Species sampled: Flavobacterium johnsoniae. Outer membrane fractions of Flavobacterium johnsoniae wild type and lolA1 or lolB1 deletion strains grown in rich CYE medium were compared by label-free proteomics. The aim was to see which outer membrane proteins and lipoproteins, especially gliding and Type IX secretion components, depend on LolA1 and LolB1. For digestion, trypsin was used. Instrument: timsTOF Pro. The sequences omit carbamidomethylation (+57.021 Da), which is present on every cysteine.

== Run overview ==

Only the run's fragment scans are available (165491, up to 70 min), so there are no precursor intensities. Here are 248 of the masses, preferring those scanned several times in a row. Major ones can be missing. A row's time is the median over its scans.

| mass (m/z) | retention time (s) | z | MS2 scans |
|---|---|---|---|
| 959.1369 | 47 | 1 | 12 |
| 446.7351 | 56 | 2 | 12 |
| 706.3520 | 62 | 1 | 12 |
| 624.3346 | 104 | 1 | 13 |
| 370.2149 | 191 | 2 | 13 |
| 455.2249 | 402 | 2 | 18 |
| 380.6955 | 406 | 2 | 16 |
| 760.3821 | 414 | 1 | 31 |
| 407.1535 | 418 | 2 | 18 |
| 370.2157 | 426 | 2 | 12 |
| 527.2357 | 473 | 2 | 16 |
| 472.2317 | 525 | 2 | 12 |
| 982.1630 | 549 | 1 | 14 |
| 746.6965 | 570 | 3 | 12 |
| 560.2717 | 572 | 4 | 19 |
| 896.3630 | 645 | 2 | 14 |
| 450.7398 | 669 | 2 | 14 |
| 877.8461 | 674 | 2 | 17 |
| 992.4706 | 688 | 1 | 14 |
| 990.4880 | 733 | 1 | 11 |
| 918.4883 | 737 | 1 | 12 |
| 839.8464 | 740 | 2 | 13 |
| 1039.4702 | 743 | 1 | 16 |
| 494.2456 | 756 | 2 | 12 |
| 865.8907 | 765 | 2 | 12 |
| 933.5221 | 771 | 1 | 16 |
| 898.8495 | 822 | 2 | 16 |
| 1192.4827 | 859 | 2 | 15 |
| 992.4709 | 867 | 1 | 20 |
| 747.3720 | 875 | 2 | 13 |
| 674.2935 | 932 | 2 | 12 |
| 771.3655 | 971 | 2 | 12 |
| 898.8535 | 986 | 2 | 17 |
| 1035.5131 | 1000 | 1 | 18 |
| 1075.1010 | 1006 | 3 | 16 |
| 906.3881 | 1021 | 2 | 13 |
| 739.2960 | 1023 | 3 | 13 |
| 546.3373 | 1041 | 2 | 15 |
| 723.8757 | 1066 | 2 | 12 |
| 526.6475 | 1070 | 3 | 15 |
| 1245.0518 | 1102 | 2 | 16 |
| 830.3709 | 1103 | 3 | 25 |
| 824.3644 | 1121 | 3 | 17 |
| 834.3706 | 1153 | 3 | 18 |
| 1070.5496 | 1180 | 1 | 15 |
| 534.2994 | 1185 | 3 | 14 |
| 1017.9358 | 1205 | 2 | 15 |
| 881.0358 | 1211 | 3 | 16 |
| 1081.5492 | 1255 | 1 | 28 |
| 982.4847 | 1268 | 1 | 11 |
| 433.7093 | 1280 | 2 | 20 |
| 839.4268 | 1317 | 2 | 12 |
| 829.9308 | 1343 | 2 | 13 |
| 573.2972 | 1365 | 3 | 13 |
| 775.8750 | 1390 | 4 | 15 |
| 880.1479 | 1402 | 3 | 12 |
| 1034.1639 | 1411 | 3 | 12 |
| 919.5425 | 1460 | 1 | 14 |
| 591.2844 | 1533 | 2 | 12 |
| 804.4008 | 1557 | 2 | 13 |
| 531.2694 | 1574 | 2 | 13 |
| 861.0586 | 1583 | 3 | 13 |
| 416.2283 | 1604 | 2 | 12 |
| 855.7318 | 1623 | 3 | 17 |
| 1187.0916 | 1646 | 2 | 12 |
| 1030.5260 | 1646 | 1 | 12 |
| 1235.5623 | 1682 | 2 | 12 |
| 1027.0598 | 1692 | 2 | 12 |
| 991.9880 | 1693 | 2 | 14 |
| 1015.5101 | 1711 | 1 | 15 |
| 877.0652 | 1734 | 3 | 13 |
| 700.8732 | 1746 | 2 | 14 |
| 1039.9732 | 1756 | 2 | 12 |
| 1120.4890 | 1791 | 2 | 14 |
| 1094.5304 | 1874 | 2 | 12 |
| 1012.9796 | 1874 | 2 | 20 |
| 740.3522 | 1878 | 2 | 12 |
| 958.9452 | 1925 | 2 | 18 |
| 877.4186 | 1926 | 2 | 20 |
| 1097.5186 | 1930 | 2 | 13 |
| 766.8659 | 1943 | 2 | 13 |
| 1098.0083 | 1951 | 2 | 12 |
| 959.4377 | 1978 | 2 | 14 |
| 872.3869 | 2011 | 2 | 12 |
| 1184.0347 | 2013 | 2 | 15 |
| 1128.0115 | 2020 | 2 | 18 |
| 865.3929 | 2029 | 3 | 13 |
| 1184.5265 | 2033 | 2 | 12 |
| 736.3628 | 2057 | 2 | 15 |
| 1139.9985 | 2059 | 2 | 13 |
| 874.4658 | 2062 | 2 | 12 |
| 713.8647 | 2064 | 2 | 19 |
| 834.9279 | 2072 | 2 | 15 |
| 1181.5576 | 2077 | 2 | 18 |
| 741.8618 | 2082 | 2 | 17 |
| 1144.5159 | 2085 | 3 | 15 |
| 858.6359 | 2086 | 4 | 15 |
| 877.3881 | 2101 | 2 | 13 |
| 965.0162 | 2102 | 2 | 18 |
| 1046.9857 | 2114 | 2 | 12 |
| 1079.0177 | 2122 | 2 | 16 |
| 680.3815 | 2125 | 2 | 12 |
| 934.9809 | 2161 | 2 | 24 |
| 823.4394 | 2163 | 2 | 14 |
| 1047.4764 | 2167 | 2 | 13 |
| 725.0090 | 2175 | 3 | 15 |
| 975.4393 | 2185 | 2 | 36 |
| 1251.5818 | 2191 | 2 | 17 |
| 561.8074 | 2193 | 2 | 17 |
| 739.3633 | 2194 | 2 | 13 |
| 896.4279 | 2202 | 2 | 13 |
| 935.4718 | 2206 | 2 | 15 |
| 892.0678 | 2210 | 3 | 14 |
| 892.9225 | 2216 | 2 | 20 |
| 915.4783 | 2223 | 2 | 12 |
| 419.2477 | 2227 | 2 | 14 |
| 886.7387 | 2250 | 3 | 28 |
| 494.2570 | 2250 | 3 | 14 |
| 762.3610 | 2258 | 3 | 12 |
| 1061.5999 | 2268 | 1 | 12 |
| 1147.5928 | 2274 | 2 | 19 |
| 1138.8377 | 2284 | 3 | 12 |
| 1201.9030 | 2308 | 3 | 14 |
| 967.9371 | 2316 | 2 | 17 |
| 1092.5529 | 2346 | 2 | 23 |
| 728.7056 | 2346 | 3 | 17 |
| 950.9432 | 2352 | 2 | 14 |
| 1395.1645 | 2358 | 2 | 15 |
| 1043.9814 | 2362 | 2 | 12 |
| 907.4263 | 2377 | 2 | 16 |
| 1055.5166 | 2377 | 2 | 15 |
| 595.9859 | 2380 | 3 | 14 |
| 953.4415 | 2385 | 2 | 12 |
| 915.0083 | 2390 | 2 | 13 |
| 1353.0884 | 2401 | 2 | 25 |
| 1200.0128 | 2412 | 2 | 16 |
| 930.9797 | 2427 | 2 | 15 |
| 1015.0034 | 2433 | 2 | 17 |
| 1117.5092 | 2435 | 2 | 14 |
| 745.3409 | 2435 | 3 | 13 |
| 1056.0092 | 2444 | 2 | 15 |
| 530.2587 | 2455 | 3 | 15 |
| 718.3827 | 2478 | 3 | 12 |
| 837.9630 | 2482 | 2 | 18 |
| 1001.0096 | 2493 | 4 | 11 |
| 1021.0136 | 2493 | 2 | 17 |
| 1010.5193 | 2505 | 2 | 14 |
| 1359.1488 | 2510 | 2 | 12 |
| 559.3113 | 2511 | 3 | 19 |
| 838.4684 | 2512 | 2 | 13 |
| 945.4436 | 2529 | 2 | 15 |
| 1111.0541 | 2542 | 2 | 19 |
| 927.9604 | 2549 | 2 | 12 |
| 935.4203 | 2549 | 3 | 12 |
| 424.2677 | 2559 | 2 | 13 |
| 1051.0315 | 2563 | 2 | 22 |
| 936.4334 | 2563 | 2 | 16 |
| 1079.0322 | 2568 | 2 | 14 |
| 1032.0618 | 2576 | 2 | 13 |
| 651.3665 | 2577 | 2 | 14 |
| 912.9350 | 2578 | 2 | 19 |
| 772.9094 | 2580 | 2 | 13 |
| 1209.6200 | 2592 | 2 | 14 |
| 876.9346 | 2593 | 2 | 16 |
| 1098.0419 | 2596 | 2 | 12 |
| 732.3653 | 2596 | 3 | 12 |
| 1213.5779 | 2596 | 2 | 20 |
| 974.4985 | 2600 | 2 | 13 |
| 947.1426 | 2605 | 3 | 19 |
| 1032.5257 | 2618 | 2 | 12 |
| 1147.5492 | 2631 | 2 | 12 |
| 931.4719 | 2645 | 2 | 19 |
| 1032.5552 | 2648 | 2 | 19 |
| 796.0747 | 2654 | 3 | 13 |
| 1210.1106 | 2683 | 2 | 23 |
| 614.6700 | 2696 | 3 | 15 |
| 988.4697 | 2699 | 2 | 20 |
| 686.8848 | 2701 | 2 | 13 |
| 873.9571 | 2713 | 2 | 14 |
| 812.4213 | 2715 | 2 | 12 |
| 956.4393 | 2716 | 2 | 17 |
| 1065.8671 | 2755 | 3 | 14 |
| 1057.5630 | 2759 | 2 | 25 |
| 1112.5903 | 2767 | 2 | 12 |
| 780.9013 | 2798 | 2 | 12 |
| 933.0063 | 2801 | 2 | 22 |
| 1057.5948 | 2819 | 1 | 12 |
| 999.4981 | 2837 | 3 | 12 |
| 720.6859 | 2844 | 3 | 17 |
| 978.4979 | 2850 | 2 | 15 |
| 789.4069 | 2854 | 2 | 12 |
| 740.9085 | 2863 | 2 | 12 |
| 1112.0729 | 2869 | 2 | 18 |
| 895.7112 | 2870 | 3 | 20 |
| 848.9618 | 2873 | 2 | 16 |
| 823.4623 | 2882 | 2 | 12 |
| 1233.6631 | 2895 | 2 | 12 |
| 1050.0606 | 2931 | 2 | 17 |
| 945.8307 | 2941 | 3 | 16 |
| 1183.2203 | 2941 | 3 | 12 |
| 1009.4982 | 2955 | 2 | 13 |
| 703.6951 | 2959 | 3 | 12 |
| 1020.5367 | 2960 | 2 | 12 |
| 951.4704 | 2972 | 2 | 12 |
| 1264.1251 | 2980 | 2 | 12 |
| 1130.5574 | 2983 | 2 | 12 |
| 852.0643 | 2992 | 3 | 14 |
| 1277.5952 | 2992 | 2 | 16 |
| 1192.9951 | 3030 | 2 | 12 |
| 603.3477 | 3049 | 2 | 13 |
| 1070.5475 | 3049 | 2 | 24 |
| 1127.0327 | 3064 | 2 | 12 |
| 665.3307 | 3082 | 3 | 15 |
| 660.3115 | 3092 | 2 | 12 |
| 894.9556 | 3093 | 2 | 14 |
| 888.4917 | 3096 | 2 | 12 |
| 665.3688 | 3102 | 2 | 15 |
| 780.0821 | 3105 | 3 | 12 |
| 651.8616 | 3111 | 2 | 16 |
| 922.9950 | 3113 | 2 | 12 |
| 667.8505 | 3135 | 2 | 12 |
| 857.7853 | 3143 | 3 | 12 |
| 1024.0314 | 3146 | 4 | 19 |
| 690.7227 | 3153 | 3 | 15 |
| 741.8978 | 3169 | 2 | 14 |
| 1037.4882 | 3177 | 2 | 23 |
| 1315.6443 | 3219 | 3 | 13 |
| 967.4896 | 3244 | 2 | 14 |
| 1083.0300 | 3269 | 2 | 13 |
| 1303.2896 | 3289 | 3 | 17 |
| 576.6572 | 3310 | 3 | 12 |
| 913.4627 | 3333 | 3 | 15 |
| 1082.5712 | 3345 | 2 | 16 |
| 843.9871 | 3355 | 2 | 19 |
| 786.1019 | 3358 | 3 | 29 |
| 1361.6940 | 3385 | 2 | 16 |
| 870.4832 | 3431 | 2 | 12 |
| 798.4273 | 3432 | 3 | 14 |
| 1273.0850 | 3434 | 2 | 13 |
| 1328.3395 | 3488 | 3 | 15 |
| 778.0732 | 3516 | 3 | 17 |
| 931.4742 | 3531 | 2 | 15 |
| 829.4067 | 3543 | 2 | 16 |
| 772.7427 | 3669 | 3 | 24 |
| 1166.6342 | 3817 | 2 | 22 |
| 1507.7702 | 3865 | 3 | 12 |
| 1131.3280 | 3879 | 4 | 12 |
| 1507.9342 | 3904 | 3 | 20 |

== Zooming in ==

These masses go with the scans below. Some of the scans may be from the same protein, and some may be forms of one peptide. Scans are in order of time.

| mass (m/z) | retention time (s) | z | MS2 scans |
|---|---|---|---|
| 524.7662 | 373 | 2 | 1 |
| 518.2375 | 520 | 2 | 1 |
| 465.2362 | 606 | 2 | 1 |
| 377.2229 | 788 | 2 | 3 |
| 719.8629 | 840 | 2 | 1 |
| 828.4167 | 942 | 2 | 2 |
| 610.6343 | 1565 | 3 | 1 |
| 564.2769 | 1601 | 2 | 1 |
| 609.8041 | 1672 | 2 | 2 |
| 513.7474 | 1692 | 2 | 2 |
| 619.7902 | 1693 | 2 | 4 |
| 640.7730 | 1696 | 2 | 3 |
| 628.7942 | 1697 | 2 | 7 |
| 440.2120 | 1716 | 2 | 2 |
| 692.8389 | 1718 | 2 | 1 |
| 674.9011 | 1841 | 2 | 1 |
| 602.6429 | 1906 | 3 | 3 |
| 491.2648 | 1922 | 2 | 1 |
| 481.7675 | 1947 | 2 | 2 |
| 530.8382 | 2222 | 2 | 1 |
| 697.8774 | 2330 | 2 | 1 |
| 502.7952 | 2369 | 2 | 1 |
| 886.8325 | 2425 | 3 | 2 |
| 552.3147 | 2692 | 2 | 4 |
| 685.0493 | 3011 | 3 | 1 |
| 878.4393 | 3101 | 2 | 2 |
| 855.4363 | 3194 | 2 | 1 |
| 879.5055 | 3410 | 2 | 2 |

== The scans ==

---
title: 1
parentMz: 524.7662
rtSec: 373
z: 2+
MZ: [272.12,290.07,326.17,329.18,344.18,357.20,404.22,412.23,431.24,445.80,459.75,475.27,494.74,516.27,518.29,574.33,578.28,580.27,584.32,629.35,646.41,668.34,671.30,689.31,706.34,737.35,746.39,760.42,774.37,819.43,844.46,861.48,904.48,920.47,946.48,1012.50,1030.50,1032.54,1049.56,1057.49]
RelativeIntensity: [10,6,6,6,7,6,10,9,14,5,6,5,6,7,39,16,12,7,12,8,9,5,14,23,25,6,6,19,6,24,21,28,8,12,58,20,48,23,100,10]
Identified fragments: {"326.17": "b3-17", "578.28": "y5", "668.34": "b6-18", "689.31": "y6-17", "706.34": "y6", "819.43": "y7", "920.47": "y8"}
Sequence: QTIQTNSEK (99%)

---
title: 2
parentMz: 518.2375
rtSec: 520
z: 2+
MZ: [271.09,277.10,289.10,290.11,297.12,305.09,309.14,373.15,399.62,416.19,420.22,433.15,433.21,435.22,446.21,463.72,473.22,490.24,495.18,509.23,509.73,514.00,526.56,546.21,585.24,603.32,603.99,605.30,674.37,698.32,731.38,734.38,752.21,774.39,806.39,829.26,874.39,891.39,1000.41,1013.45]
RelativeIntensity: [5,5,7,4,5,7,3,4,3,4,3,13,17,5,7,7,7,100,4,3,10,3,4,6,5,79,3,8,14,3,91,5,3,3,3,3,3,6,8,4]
Identified fragments: {"277.10": "a3", "305.09": "b3", "416.19": "y4-17", "433.15": "b5", "433.21": "y4", "446.21": "y9(2+)", "473.22": "y5-17", "490.24": "y5", "509.23": "precursor-18(2+)", "509.73": "precursor-17(2+)", "585.24": "b7-18", "603.32": "y6", "674.37": "y7", "731.38": "y8", "874.39": "y9-17"}
Sequence: SGCGAIGGSNR (99%)

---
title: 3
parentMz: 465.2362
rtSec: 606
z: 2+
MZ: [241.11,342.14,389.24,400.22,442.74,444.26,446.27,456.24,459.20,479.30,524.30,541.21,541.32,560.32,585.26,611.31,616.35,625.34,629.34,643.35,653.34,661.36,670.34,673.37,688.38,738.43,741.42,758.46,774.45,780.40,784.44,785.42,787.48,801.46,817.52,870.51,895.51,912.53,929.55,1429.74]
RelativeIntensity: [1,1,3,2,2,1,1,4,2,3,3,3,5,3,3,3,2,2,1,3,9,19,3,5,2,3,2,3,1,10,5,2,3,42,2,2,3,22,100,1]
Identified fragments: {"241.11": "a2", "446.27": "y4", "456.24": "precursor-18(2+)", "560.32": "y5", "643.35": "y6-18", "661.36": "y6", "780.40": "y7-18"}
Sequence: MHTNALSR (90%)

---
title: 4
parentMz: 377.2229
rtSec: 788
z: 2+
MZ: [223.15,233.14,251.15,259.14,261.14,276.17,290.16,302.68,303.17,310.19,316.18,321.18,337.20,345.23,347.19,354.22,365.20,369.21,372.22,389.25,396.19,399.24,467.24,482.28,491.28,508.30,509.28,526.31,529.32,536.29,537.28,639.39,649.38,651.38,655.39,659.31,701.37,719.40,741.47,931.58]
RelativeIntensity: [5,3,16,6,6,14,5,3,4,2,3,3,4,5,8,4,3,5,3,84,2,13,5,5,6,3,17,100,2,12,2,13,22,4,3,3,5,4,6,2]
Identified fragments: {"251.15": "int IH", "337.20": "a4", "347.19": "b4-18", "365.20": "b4", "372.22": "y3-17", "389.25": "y3", "508.30": "y4-18", "509.28": "y4-17", "526.31": "y4", "639.39": "y5"}
Sequence: GGIHKNK (95%)

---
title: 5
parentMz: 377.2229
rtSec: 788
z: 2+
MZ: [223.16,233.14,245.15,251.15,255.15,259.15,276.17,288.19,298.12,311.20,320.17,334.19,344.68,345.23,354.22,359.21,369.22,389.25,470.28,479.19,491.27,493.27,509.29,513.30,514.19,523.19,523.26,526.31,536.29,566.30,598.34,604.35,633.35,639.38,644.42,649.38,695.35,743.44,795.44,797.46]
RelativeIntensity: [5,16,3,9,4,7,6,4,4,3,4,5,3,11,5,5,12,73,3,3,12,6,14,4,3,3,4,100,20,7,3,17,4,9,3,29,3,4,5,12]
Identified fragments: {"255.15": "y4-17(2+)", "389.25": "y3", "509.29": "y4-17", "526.31": "y4"}
Sequence: GGIHKNK (65%)

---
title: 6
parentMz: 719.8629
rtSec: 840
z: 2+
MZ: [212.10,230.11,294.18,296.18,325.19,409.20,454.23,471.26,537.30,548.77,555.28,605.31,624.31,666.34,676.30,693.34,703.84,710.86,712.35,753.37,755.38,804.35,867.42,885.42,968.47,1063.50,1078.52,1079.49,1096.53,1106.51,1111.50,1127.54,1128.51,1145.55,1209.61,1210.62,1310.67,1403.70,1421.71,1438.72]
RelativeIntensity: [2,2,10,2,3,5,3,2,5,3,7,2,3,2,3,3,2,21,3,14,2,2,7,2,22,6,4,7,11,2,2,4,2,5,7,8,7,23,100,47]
Against scan 1, the neutral mass is about 390.19 Da heavier. Shifted by that mass: scan 1's y5 to 968.47 (y8 here), y6 to 1096.53 (y9 here), y7 to 1209.61 (y10 here), y8 to 1310.67 (y11 here).
Identified fragments: {"212.10": "b2-18", "294.18": "y2", "325.19": "b3-18", "409.20": "y3", "454.23": "b4-17", "471.26": "b4", "537.30": "y4", "548.77": "y9(2+)", "555.28": "b5-17", "605.31": "y10(2+)", "666.34": "y5", "710.86": "precursor-18(2+)", "753.37": "y6", "755.38": "b7-18", "867.42": "y7", "968.47": "y8", "1078.52": "y9-18", "1079.49": "y9-17", "1096.53": "y9", "1127.54": "b10-18", "1128.51": "b10-17", "1145.55": "b10", "1209.61": "y10", "1210.62": "y10 iso1", "1310.67": "y11", "1438.72": "precursor"}
Sequence: QTIQTNSEKDFK (99%)

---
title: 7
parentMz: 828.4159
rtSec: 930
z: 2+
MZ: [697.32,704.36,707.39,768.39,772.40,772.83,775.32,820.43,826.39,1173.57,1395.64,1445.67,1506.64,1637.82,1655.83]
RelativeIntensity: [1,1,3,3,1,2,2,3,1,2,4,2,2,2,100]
Identified fragments: {"704.36": "y6", "820.43": "b8-17", "1173.57": "y10", "1445.67": "y13", "1655.83": "precursor"}
Sequence: LPGNTPEKDNTLDNK (60%)

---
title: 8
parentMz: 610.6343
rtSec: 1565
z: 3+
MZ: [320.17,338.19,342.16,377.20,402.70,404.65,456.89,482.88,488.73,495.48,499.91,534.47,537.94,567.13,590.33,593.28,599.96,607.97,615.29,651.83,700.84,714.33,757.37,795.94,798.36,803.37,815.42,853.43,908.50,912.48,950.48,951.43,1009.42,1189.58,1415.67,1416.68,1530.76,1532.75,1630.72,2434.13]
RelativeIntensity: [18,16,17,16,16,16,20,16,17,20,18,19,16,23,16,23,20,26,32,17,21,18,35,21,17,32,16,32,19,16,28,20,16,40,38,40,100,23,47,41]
Identified fragments: {"590.33": "y5", "651.83": "y11(2+)", "757.37": "y13-17(2+)", "815.42": "y14(2+)", "1189.58": "y10", "1416.68": "y12", "1530.76": "y13"}
Sequence: EAVNNLNHFSNTISNR (90%)

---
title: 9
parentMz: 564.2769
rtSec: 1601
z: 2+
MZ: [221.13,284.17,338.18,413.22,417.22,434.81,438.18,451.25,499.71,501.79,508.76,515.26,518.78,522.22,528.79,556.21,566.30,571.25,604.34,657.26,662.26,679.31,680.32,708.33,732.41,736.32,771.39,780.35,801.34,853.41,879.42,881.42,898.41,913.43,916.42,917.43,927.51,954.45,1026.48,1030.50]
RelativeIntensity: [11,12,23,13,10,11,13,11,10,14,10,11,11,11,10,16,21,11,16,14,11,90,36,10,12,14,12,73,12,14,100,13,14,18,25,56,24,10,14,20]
Identified fragments: {"338.18": "y2", "679.31": "y5", "780.35": "y6", "879.42": "y7", "1026.48": "y8"}
Sequence: TFVTPEDYR (99%)

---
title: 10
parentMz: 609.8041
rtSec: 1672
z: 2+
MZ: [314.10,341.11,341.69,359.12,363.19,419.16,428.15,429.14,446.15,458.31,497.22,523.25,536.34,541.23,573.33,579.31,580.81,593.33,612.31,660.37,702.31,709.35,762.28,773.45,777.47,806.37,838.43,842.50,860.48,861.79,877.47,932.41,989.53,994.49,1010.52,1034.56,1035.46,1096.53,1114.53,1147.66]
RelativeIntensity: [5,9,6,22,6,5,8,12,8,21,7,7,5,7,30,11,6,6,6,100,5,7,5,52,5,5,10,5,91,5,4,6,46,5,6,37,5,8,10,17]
Identified fragments: {"341.11": "b3-18", "359.12": "b3", "428.15": "b4-18", "446.15": "b4", "458.31": "y4", "541.23": "b5-18", "573.33": "y5", "660.37": "y6", "773.45": "y7", "860.48": "y8", "989.53": "y9"}
Sequence: NDESLSDAVIR (99%)

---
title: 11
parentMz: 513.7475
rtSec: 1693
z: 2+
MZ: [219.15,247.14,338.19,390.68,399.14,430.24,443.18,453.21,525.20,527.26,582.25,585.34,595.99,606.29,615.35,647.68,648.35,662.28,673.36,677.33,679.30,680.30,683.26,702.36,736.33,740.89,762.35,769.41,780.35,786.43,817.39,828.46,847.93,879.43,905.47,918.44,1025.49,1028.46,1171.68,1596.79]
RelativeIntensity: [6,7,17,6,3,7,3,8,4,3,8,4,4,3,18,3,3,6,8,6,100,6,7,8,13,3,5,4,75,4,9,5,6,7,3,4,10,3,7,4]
Compared with scan 9, this peptide measures about 101.06 Da lighter. The peaks in common include scan 9's y2, y5, y6 and y7.
Identified fragments: {"219.15": "a2", "247.14": "b2", "338.19": "y2", "390.68": "y6(2+)", "443.18": "int TPED", "453.21": "y3", "582.25": "y4", "662.28": "y5-17", "679.30": "y5", "762.35": "y6-18", "780.35": "y6", "879.43": "y7"}
Sequence: FVTPEDYR (99%)

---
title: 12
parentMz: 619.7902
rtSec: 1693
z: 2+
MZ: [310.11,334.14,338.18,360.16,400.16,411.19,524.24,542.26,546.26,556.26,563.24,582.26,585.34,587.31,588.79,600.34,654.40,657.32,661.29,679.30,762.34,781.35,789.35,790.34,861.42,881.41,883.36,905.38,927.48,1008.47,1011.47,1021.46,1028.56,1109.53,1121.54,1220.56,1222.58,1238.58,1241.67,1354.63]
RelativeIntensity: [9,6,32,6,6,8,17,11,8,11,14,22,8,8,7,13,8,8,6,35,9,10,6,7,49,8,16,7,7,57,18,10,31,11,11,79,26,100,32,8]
Relative to scan 11, the neutral mass is about 212.09 Da heavier. Shared peaks include scan 11's y2, y4 and y5.
Identified fragments: {"338.18": "y2", "360.16": "b3-18", "542.26": "b5-18", "546.26": "y9-18(2+)", "582.26": "y4", "657.32": "b6", "661.29": "y5-18", "679.30": "y5", "762.34": "y6", "861.42": "y7", "1008.47": "y8", "1109.53": "y9"}
Sequence: ETFVT(-18.01)PEDYR (90%)

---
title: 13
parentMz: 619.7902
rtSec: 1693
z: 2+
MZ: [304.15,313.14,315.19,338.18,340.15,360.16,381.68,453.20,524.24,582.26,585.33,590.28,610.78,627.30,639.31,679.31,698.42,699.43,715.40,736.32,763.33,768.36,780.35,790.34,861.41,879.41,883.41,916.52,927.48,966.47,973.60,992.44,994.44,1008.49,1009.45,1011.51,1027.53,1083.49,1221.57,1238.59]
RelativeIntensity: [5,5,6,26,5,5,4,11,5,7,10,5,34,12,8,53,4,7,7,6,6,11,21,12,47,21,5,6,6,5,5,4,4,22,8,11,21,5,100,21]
Identified fragments: {"338.18": "y2", "340.15": "y5(2+)", "360.16": "b3", "381.68": "y6-18(2+)", "582.26": "y4", "610.78": "precursor-18(2+)", "639.31": "b6-18", "679.31": "y5", "763.33": "y6-17", "768.36": "b7-18", "780.35": "y6", "861.41": "y7-18", "879.41": "y7", "1008.49": "y8-18"}
Sequence: ET(-18.01)FVTPEDYR (15%) or E(-18.01)TFVTPEDYR (10%) or ETFVT(-18.01)PEDYR (5%)
Too few site-determining ions to place the modification firmly.

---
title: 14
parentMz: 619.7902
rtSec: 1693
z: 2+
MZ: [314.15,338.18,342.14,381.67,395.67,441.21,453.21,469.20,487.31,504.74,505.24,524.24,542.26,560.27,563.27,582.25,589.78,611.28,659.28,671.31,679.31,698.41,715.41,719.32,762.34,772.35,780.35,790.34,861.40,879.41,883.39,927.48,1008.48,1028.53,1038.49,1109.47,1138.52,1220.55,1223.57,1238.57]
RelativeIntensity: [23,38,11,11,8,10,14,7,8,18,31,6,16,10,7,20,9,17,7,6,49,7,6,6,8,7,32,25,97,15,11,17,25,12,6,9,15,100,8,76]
Same neutral mass and time as scan 12, whose y2, y4, y5, y6, y7 and y8 are here too. So this is probably the same peptide, although on its own this scan gives no match.
Identified fragments: none
Sequence: unknown

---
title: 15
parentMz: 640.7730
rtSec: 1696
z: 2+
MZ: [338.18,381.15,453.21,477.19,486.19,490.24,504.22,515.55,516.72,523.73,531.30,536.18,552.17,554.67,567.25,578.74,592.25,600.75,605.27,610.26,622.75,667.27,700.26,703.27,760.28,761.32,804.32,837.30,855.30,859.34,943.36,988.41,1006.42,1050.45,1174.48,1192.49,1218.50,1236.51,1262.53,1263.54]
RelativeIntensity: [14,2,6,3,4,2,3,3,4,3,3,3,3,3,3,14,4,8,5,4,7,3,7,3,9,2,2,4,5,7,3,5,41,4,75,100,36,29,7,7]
Identified fragments: {"338.18": "y2", "453.21": "y3", "567.25": "y9-18(2+)", "703.27": "y5", "804.32": "y6", "943.36": "b8", "1050.45": "y8"}
Sequence: ETFVTPEDYR plus an aluminium ion in place of three protons (+23.958 Da), site not determined (40%)

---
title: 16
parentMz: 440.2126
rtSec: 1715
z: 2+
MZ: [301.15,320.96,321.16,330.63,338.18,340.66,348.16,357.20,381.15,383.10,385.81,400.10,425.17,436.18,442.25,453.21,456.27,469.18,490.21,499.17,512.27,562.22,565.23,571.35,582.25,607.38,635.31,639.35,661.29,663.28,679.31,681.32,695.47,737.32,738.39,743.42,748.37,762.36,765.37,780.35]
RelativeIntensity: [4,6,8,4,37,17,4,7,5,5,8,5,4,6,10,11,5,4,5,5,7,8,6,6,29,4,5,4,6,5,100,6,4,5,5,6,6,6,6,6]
Relative to scan 11, this peptide measures about 147.07 Da lighter. Recurring here: scan 11's y2, y3, y4, y5 and y6.
Identified fragments: {"321.16": "y2-17", "338.18": "y2", "436.18": "y3-17", "453.21": "y3", "565.23": "y4-17", "582.25": "y4", "661.29": "y5-18", "679.31": "y5", "780.35": "y6"}
Sequence: VTPEDYR (99%)

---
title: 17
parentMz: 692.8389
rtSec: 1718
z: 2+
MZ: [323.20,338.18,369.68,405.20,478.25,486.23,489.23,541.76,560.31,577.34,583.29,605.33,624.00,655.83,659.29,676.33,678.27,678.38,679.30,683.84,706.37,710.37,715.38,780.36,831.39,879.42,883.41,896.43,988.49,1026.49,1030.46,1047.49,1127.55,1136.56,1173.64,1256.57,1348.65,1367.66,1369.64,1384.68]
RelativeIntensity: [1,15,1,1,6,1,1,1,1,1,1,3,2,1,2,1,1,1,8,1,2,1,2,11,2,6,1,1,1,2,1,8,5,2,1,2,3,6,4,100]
Compared with scan 9, this peptide measures about 257.12 Da heavier. The peaks in common include scan 9's y2, y5, y6, y7 and y8.
Identified fragments: {"338.18": "y2", "489.23": "b4-17", "577.34": "a5", "605.33": "b5", "678.38": "a6", "679.30": "y5", "683.84": "precursor-18(2+)", "706.37": "b6", "780.36": "y6", "879.42": "y7", "1026.49": "y8", "1030.46": "b9-17", "1047.49": "b9", "1127.55": "y9", "1256.57": "y10", "1384.68": "precursor"}
Sequence: KETFVTPEDYR (99%)

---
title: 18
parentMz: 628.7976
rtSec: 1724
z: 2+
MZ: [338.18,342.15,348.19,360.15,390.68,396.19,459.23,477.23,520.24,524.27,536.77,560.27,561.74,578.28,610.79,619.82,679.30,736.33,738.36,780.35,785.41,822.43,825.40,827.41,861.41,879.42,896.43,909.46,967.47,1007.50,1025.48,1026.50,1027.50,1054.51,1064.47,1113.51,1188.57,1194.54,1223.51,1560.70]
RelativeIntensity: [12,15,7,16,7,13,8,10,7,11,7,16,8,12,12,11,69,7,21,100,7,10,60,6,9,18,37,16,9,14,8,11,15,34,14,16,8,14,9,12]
Compared with scan 12, this peptide measures about 18.01 Da heavier. The peaks in common include that scan's y2 and y5. Shifted by that mass: scan 12's y6 to 780.35, y7 to 879.42, y8 to 1026.50.
Identified fragments: {"338.18": "y2", "360.15": "b3-18", "390.68": "y6(2+)", "459.23": "b4-18", "477.23": "b4", "560.27": "b5-18", "578.28": "b5", "679.30": "y5", "780.35": "y6", "861.41": "y7-18", "879.42": "y7", "1026.50": "y8", "1064.47": "b9-18"}
Sequence: ETFVTPEDYR (99%)

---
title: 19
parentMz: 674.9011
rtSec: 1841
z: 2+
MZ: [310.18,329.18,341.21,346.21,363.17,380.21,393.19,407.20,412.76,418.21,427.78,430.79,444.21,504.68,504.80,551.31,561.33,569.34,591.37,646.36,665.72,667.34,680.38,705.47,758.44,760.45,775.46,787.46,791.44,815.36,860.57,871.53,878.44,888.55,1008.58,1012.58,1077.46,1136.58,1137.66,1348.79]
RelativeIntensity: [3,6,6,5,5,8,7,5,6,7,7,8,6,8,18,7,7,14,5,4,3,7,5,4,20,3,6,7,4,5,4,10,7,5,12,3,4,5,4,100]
Identified fragments: {"329.18": "y3-17", "341.21": "b3", "346.21": "y3", "444.21": "y4-17", "504.80": "y9(2+)", "591.37": "b5", "758.44": "y7", "860.57": "a8", "871.53": "y8", "888.55": "b8", "1008.58": "y9", "1348.79": "precursor"}
Sequence: IVQHLLALDQAK (90%)

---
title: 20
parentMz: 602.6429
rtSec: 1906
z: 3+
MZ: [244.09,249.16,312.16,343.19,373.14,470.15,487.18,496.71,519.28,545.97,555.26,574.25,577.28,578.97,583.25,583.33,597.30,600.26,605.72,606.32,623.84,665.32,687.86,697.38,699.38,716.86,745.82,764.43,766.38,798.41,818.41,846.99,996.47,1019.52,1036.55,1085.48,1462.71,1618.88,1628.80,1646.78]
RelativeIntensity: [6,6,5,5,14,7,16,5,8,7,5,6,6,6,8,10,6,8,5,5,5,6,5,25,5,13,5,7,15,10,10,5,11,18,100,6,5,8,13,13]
Identified fragments: {"244.09": "int NE", "373.14": "int NEE", "487.18": "int NEEN", "578.97": "y15(3+)", "583.33": "y5", "687.86": "y12-18(2+)", "697.38": "y6", "818.41": "y14(2+)", "996.47": "b9", "1019.52": "y9-17", "1036.55": "y9"}
Sequence: AVNEENIPEINSIAHR (90%)

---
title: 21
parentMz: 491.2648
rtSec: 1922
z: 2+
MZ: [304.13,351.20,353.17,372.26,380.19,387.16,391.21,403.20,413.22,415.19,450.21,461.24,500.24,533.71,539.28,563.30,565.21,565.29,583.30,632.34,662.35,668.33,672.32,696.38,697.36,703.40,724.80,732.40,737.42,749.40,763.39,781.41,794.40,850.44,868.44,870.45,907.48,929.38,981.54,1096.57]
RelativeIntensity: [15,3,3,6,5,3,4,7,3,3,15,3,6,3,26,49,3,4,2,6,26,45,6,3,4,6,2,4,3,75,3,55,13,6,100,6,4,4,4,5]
Identified fragments: {"351.20": "y3", "391.21": "y7(2+)", "539.28": "y5", "668.33": "y6", "781.41": "y7", "850.44": "y8-18", "868.44": "y8"}
Sequence: ISLESTFGK (99%)

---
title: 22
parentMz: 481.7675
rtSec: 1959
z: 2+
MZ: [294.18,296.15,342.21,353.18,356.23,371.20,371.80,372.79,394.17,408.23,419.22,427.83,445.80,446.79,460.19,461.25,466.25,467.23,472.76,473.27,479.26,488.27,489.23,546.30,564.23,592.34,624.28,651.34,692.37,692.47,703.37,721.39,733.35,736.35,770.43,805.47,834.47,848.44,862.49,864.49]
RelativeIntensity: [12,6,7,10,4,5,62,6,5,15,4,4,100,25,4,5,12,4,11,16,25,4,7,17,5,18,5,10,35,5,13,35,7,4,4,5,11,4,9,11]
Identified fragments: {"294.18": "y2", "353.18": "b3-18", "371.20": "b3", "408.23": "y3", "461.25": "y4-18", "472.76": "precursor-18(2+)", "479.26": "y4", "592.34": "y5", "651.34": "b6-18", "703.37": "y6-18", "721.39": "y6", "834.47": "y7"}
Sequence: QLEIANFK (99%)

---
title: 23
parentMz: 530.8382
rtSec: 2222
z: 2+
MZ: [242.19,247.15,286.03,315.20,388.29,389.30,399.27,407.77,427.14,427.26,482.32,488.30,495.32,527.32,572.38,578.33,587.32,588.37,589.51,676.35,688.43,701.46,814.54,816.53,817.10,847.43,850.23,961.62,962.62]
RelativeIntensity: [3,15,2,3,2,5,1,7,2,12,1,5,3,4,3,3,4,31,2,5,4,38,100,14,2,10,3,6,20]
Identified fragments: {"242.19": "int LK", "247.15": "b2", "388.29": "y3", "399.27": "y7-17(2+)", "407.77": "y7(2+)", "427.26": "int LIEA", "588.37": "y5", "701.46": "y6", "814.54": "y7", "961.62": "y8"}
Sequence: VFLIEALKK (99%)

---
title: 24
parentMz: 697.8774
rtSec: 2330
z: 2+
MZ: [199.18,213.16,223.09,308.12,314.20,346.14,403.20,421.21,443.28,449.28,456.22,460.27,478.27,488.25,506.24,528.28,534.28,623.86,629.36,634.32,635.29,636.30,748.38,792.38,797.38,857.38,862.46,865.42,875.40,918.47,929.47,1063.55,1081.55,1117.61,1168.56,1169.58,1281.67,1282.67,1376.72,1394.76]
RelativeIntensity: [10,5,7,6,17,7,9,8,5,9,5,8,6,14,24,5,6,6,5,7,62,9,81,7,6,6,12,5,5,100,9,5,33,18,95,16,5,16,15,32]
Identified fragments: {"199.18": "a2", "308.12": "int SYG", "314.20": "b3", "421.21": "int LSYG", "506.24": "y4", "534.28": "b5", "629.36": "b6-18", "635.29": "y5", "748.38": "y6", "918.47": "y8", "1081.55": "y9", "1168.56": "y10", "1281.67": "y11"}
Sequence: ILSYGILEETEK (99%)

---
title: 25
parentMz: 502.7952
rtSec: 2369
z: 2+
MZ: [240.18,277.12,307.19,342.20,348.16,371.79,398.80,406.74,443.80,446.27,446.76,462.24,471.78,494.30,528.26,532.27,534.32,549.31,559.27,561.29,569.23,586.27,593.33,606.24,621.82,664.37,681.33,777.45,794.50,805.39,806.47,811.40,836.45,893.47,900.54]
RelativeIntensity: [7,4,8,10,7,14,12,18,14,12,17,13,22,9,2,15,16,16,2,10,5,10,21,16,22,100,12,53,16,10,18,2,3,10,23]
Identified fragments: {"348.16": "int AFE", "446.27": "y4", "593.33": "y5", "664.37": "y6", "777.45": "y7"}
Sequence: NLLAFEVAK (99%)

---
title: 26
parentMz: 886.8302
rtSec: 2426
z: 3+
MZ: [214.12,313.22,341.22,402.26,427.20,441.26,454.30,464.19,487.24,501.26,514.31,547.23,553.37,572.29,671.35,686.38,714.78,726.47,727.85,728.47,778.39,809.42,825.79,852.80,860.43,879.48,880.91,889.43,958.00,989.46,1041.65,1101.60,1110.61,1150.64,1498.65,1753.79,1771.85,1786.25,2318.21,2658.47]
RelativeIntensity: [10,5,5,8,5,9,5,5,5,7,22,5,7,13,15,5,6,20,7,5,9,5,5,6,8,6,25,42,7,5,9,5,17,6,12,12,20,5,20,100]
Identified fragments: {"313.22": "a4", "341.22": "b4", "514.31": "y4", "553.37": "b6", "726.47": "y6", "809.42": "b15(2+)", "958.00": "b18-18(2+)", "1041.65": "y9", "1101.60": "y19-17(2+)", "1150.64": "y20-18(2+)"}
Sequence: IAGVVIQNYSDKLSETTIVLPNKR (60%)

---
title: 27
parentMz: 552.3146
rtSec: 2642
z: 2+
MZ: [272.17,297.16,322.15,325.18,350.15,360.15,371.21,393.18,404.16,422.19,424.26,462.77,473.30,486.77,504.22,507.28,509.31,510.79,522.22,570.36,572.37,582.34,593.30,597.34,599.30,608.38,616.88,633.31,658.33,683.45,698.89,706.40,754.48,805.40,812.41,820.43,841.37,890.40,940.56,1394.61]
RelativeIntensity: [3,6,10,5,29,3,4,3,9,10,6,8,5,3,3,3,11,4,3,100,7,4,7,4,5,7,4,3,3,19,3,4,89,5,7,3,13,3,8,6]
Identified fragments: {"322.15": "a2", "325.18": "int LPGG", "350.15": "b2", "473.30": "y5", "570.36": "y6", "683.45": "y7", "754.48": "y8", "940.56": "y9"}
Sequence: YWALPGGLVK (99%)

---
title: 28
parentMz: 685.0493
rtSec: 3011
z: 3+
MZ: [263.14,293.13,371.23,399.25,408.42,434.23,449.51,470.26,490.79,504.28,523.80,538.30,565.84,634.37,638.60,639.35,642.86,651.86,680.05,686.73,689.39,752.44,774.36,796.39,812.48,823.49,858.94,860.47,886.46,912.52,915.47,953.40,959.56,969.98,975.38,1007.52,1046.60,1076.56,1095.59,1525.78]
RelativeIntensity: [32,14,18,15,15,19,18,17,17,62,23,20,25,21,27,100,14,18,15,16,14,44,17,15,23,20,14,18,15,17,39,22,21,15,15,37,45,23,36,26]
Identified fragments: {"371.23": "b3", "504.28": "y9(2+)", "523.80": "b10(2+)", "538.30": "y4", "639.35": "y5", "752.44": "y6", "812.48": "b8", "959.56": "b9", "1046.60": "b10", "1076.56": "y10-18"}
Sequence: LKEIALSGFSPSALTSYIR (90%)

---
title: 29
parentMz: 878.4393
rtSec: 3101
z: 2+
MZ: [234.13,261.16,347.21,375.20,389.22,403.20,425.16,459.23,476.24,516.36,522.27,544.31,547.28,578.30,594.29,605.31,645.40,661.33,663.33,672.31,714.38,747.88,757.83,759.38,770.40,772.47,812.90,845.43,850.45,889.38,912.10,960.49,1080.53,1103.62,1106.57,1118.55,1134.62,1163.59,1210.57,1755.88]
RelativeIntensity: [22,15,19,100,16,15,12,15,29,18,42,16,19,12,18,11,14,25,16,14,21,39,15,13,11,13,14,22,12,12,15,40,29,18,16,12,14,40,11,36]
Identified fragments: {"347.21": "a3", "375.20": "b3", "476.24": "y4", "522.27": "b4", "547.28": "y5", "661.33": "y6", "747.88": "y14(2+)", "812.90": "y15-17(2+)", "845.43": "y8", "1106.57": "y10", "1163.59": "y11", "1755.88": "precursor"}
Sequence: NFIFAGFNALNAAEEK (99%)

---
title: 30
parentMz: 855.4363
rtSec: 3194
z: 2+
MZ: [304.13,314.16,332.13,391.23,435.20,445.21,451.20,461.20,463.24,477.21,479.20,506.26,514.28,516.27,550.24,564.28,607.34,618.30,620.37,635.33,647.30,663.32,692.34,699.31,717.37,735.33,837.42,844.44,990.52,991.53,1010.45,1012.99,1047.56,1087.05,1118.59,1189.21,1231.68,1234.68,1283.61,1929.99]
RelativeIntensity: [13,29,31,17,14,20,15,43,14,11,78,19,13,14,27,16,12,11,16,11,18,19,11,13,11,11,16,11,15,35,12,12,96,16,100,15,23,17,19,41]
Identified fragments: {"304.13": "a3", "332.13": "b3", "391.23": "y3", "451.20": "a4", "463.24": "int AMFI", "479.20": "b4", "506.26": "y4", "607.34": "y12-18(2+)", "635.33": "a6", "663.32": "b6", "990.52": "y9", "1047.56": "y10", "1118.59": "y11", "1231.68": "y12"}
Sequence: EAMFIAGGTNLVDLMK (90%)

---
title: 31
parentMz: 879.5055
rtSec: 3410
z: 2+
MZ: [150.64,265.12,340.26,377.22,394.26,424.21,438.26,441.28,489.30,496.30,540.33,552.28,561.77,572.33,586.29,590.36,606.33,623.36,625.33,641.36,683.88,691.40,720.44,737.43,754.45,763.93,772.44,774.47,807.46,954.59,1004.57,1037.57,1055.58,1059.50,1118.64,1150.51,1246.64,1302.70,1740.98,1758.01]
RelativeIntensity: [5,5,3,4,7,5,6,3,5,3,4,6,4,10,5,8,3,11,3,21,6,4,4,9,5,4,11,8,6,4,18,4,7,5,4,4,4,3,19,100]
Identified fragments: {"489.30": "y5", "572.33": "y6-18", "590.36": "y6", "641.36": "b7", "737.43": "b8-17", "754.45": "b8", "763.93": "y16-17(2+)", "772.44": "y16(2+)", "774.47": "y8", "1004.57": "y10", "1037.57": "b11-18", "1055.58": "b11", "1758.01": "precursor"}
Sequence: LTLGANAITEALTIAASK (45%) or ITLGANAITEALTIAASK (45%)
These differ only by I and L, which have the same mass.

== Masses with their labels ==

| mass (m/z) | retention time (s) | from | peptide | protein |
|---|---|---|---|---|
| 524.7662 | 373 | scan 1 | QTIQTNSEK | histidine kinase (A5FM98) |
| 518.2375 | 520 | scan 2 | SGCGAIGGSNR | Molybdopterin dehydrogenase, FAD-binding (A5FC65) |
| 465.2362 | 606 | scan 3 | MHTNALSR | PD-(D/E)XK endonuclease-like domain-containing protein (A5FM38) |
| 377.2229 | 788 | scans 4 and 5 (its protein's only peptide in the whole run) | GGIHKNK | Uncharacterized protein (A0A1J7BMA2) (rests on one peptide) |
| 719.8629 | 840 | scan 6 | QTIQTNSEKDFK | histidine kinase (A5FM98) |
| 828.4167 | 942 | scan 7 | LPGNTPEKDNTLDNK (uncertain) | Molybdopterin dehydrogenase, FAD-binding (A5FC65), if the peptide is right |
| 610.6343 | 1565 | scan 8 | EAVNNLNHFSNTISNR | PD-(D/E)XK endonuclease-like domain-containing protein (A5FM38) |
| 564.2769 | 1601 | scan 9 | TFVTPEDYR | L-glutamate gamma-semialdehyde dehydrogenase (A0A1M5FX64) |
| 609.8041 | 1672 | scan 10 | NDESLSDAVIR | 8-oxo-dGTP diphosphatase (A0A1M5RY32) |
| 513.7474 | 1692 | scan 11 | FVTPEDYR | L-glutamate gamma-semialdehyde dehydrogenase (A0A1M5FX64) |
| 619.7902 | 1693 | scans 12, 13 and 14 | ETFVT(-18.01)PEDYR | L-glutamate gamma-semialdehyde dehydrogenase (A0A1M5FX64) |
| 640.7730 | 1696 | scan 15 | ETFVTPEDYR plus an aluminium ion in place of three protons (+23.958 Da), site not determined (only a guess) | L-glutamate gamma-semialdehyde dehydrogenase (A0A1M5FX64), if the peptide is right |
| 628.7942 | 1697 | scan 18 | ETFVTPEDYR | L-glutamate gamma-semialdehyde dehydrogenase (A0A1M5FX64) |
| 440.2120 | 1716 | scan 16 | VTPEDYR | L-glutamate gamma-semialdehyde dehydrogenase (A0A1M5FX64) |
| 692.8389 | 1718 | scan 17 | KETFVTPEDYR | L-glutamate gamma-semialdehyde dehydrogenase (A0A1M5FX64) |
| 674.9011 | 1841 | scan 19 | IVQHLLALDQAK | PD-(D/E)XK endonuclease-like domain-containing protein (A5FM38) |
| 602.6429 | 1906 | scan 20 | AVNEENIPEINSIAHR | histidine kinase (A5FM98) |
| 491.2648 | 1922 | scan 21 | ISLESTFGK | histidine kinase (A5FM98) |
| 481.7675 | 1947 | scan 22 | QLEIANFK | histidine kinase (A5FM98) |
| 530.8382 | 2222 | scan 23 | VFLIEALKK | PD-(D/E)XK endonuclease-like domain-containing protein (A5FM38) |
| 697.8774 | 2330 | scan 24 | ILSYGILEETEK | 8-oxo-dGTP diphosphatase (A0A1M5RY32) |
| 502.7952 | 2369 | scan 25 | NLLAFEVAK | PD-(D/E)XK endonuclease-like domain-containing protein (A5FM38) |
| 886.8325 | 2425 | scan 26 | IAGVVIQNYSDKLSETTIVLPNKR (uncertain) | PD-(D/E)XK endonuclease-like domain-containing protein (A5FM38), if the peptide is right |
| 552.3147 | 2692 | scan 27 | YWALPGGLVK | 8-oxo-dGTP diphosphatase (A0A1M5RY32) |
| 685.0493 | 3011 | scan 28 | LKEIALSGFSPSALTSYIR | PD-(D/E)XK endonuclease-like domain-containing protein (A5FM38) |
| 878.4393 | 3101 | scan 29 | NFIFAGFNALNAAEEK | PD-(D/E)XK endonuclease-like domain-containing protein (A5FM38) |
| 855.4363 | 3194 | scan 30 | EAMFIAGGTNLVDLMK | Molybdopterin dehydrogenase, FAD-binding (A5FC65) |
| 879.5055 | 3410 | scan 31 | LTLGANAITEALTIAASK (I or L uncertain) | Molybdopterin dehydrogenase, FAD-binding (A5FC65) |

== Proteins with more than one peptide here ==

- Scans 1, 6, 20, 21 and 22: 5 peptides of histidine kinase (Fjoh_0637, A5FM98). These scans cover residues 70-81, 308-315, 527-535 and 745-760 of its 813 residues.
- Scans 2, 30 and 31: 3 peptides of Molybdopterin dehydrogenase, FAD-binding (Fjoh_4201, A5FC65). These scans cover residues 24-39, 135-145 and 309-326 of its 326 residues. Scan 7 may belong here too.
- Scans 3, 8, 19, 23, 25, 28 and 29: 7 peptides of PD-(D/E)XK endonuclease-like domain-containing protein (Fjoh_0696, A5FM38). These scans cover residues 36-44, 182-225, 355-362, 643-661 and 743-751 of its 919 residues. Scan 26 may belong here too.
- Scans 9, 11, 12, 16, 17 and 18: 5 peptides of L-glutamate gamma-semialdehyde dehydrogenase (SAMN05444388_101152, A0A1M5FX64). These scans cover residues 526-536 of its 541 residues. Scans 13 and 15 may belong here too.
- Scans 10, 24 and 27: 3 peptides of 8-oxo-dGTP diphosphatase (SAMN05444388_10956, A0A1M5RY32). These scans cover residues 38-58 and 184-195 of its 230 residues.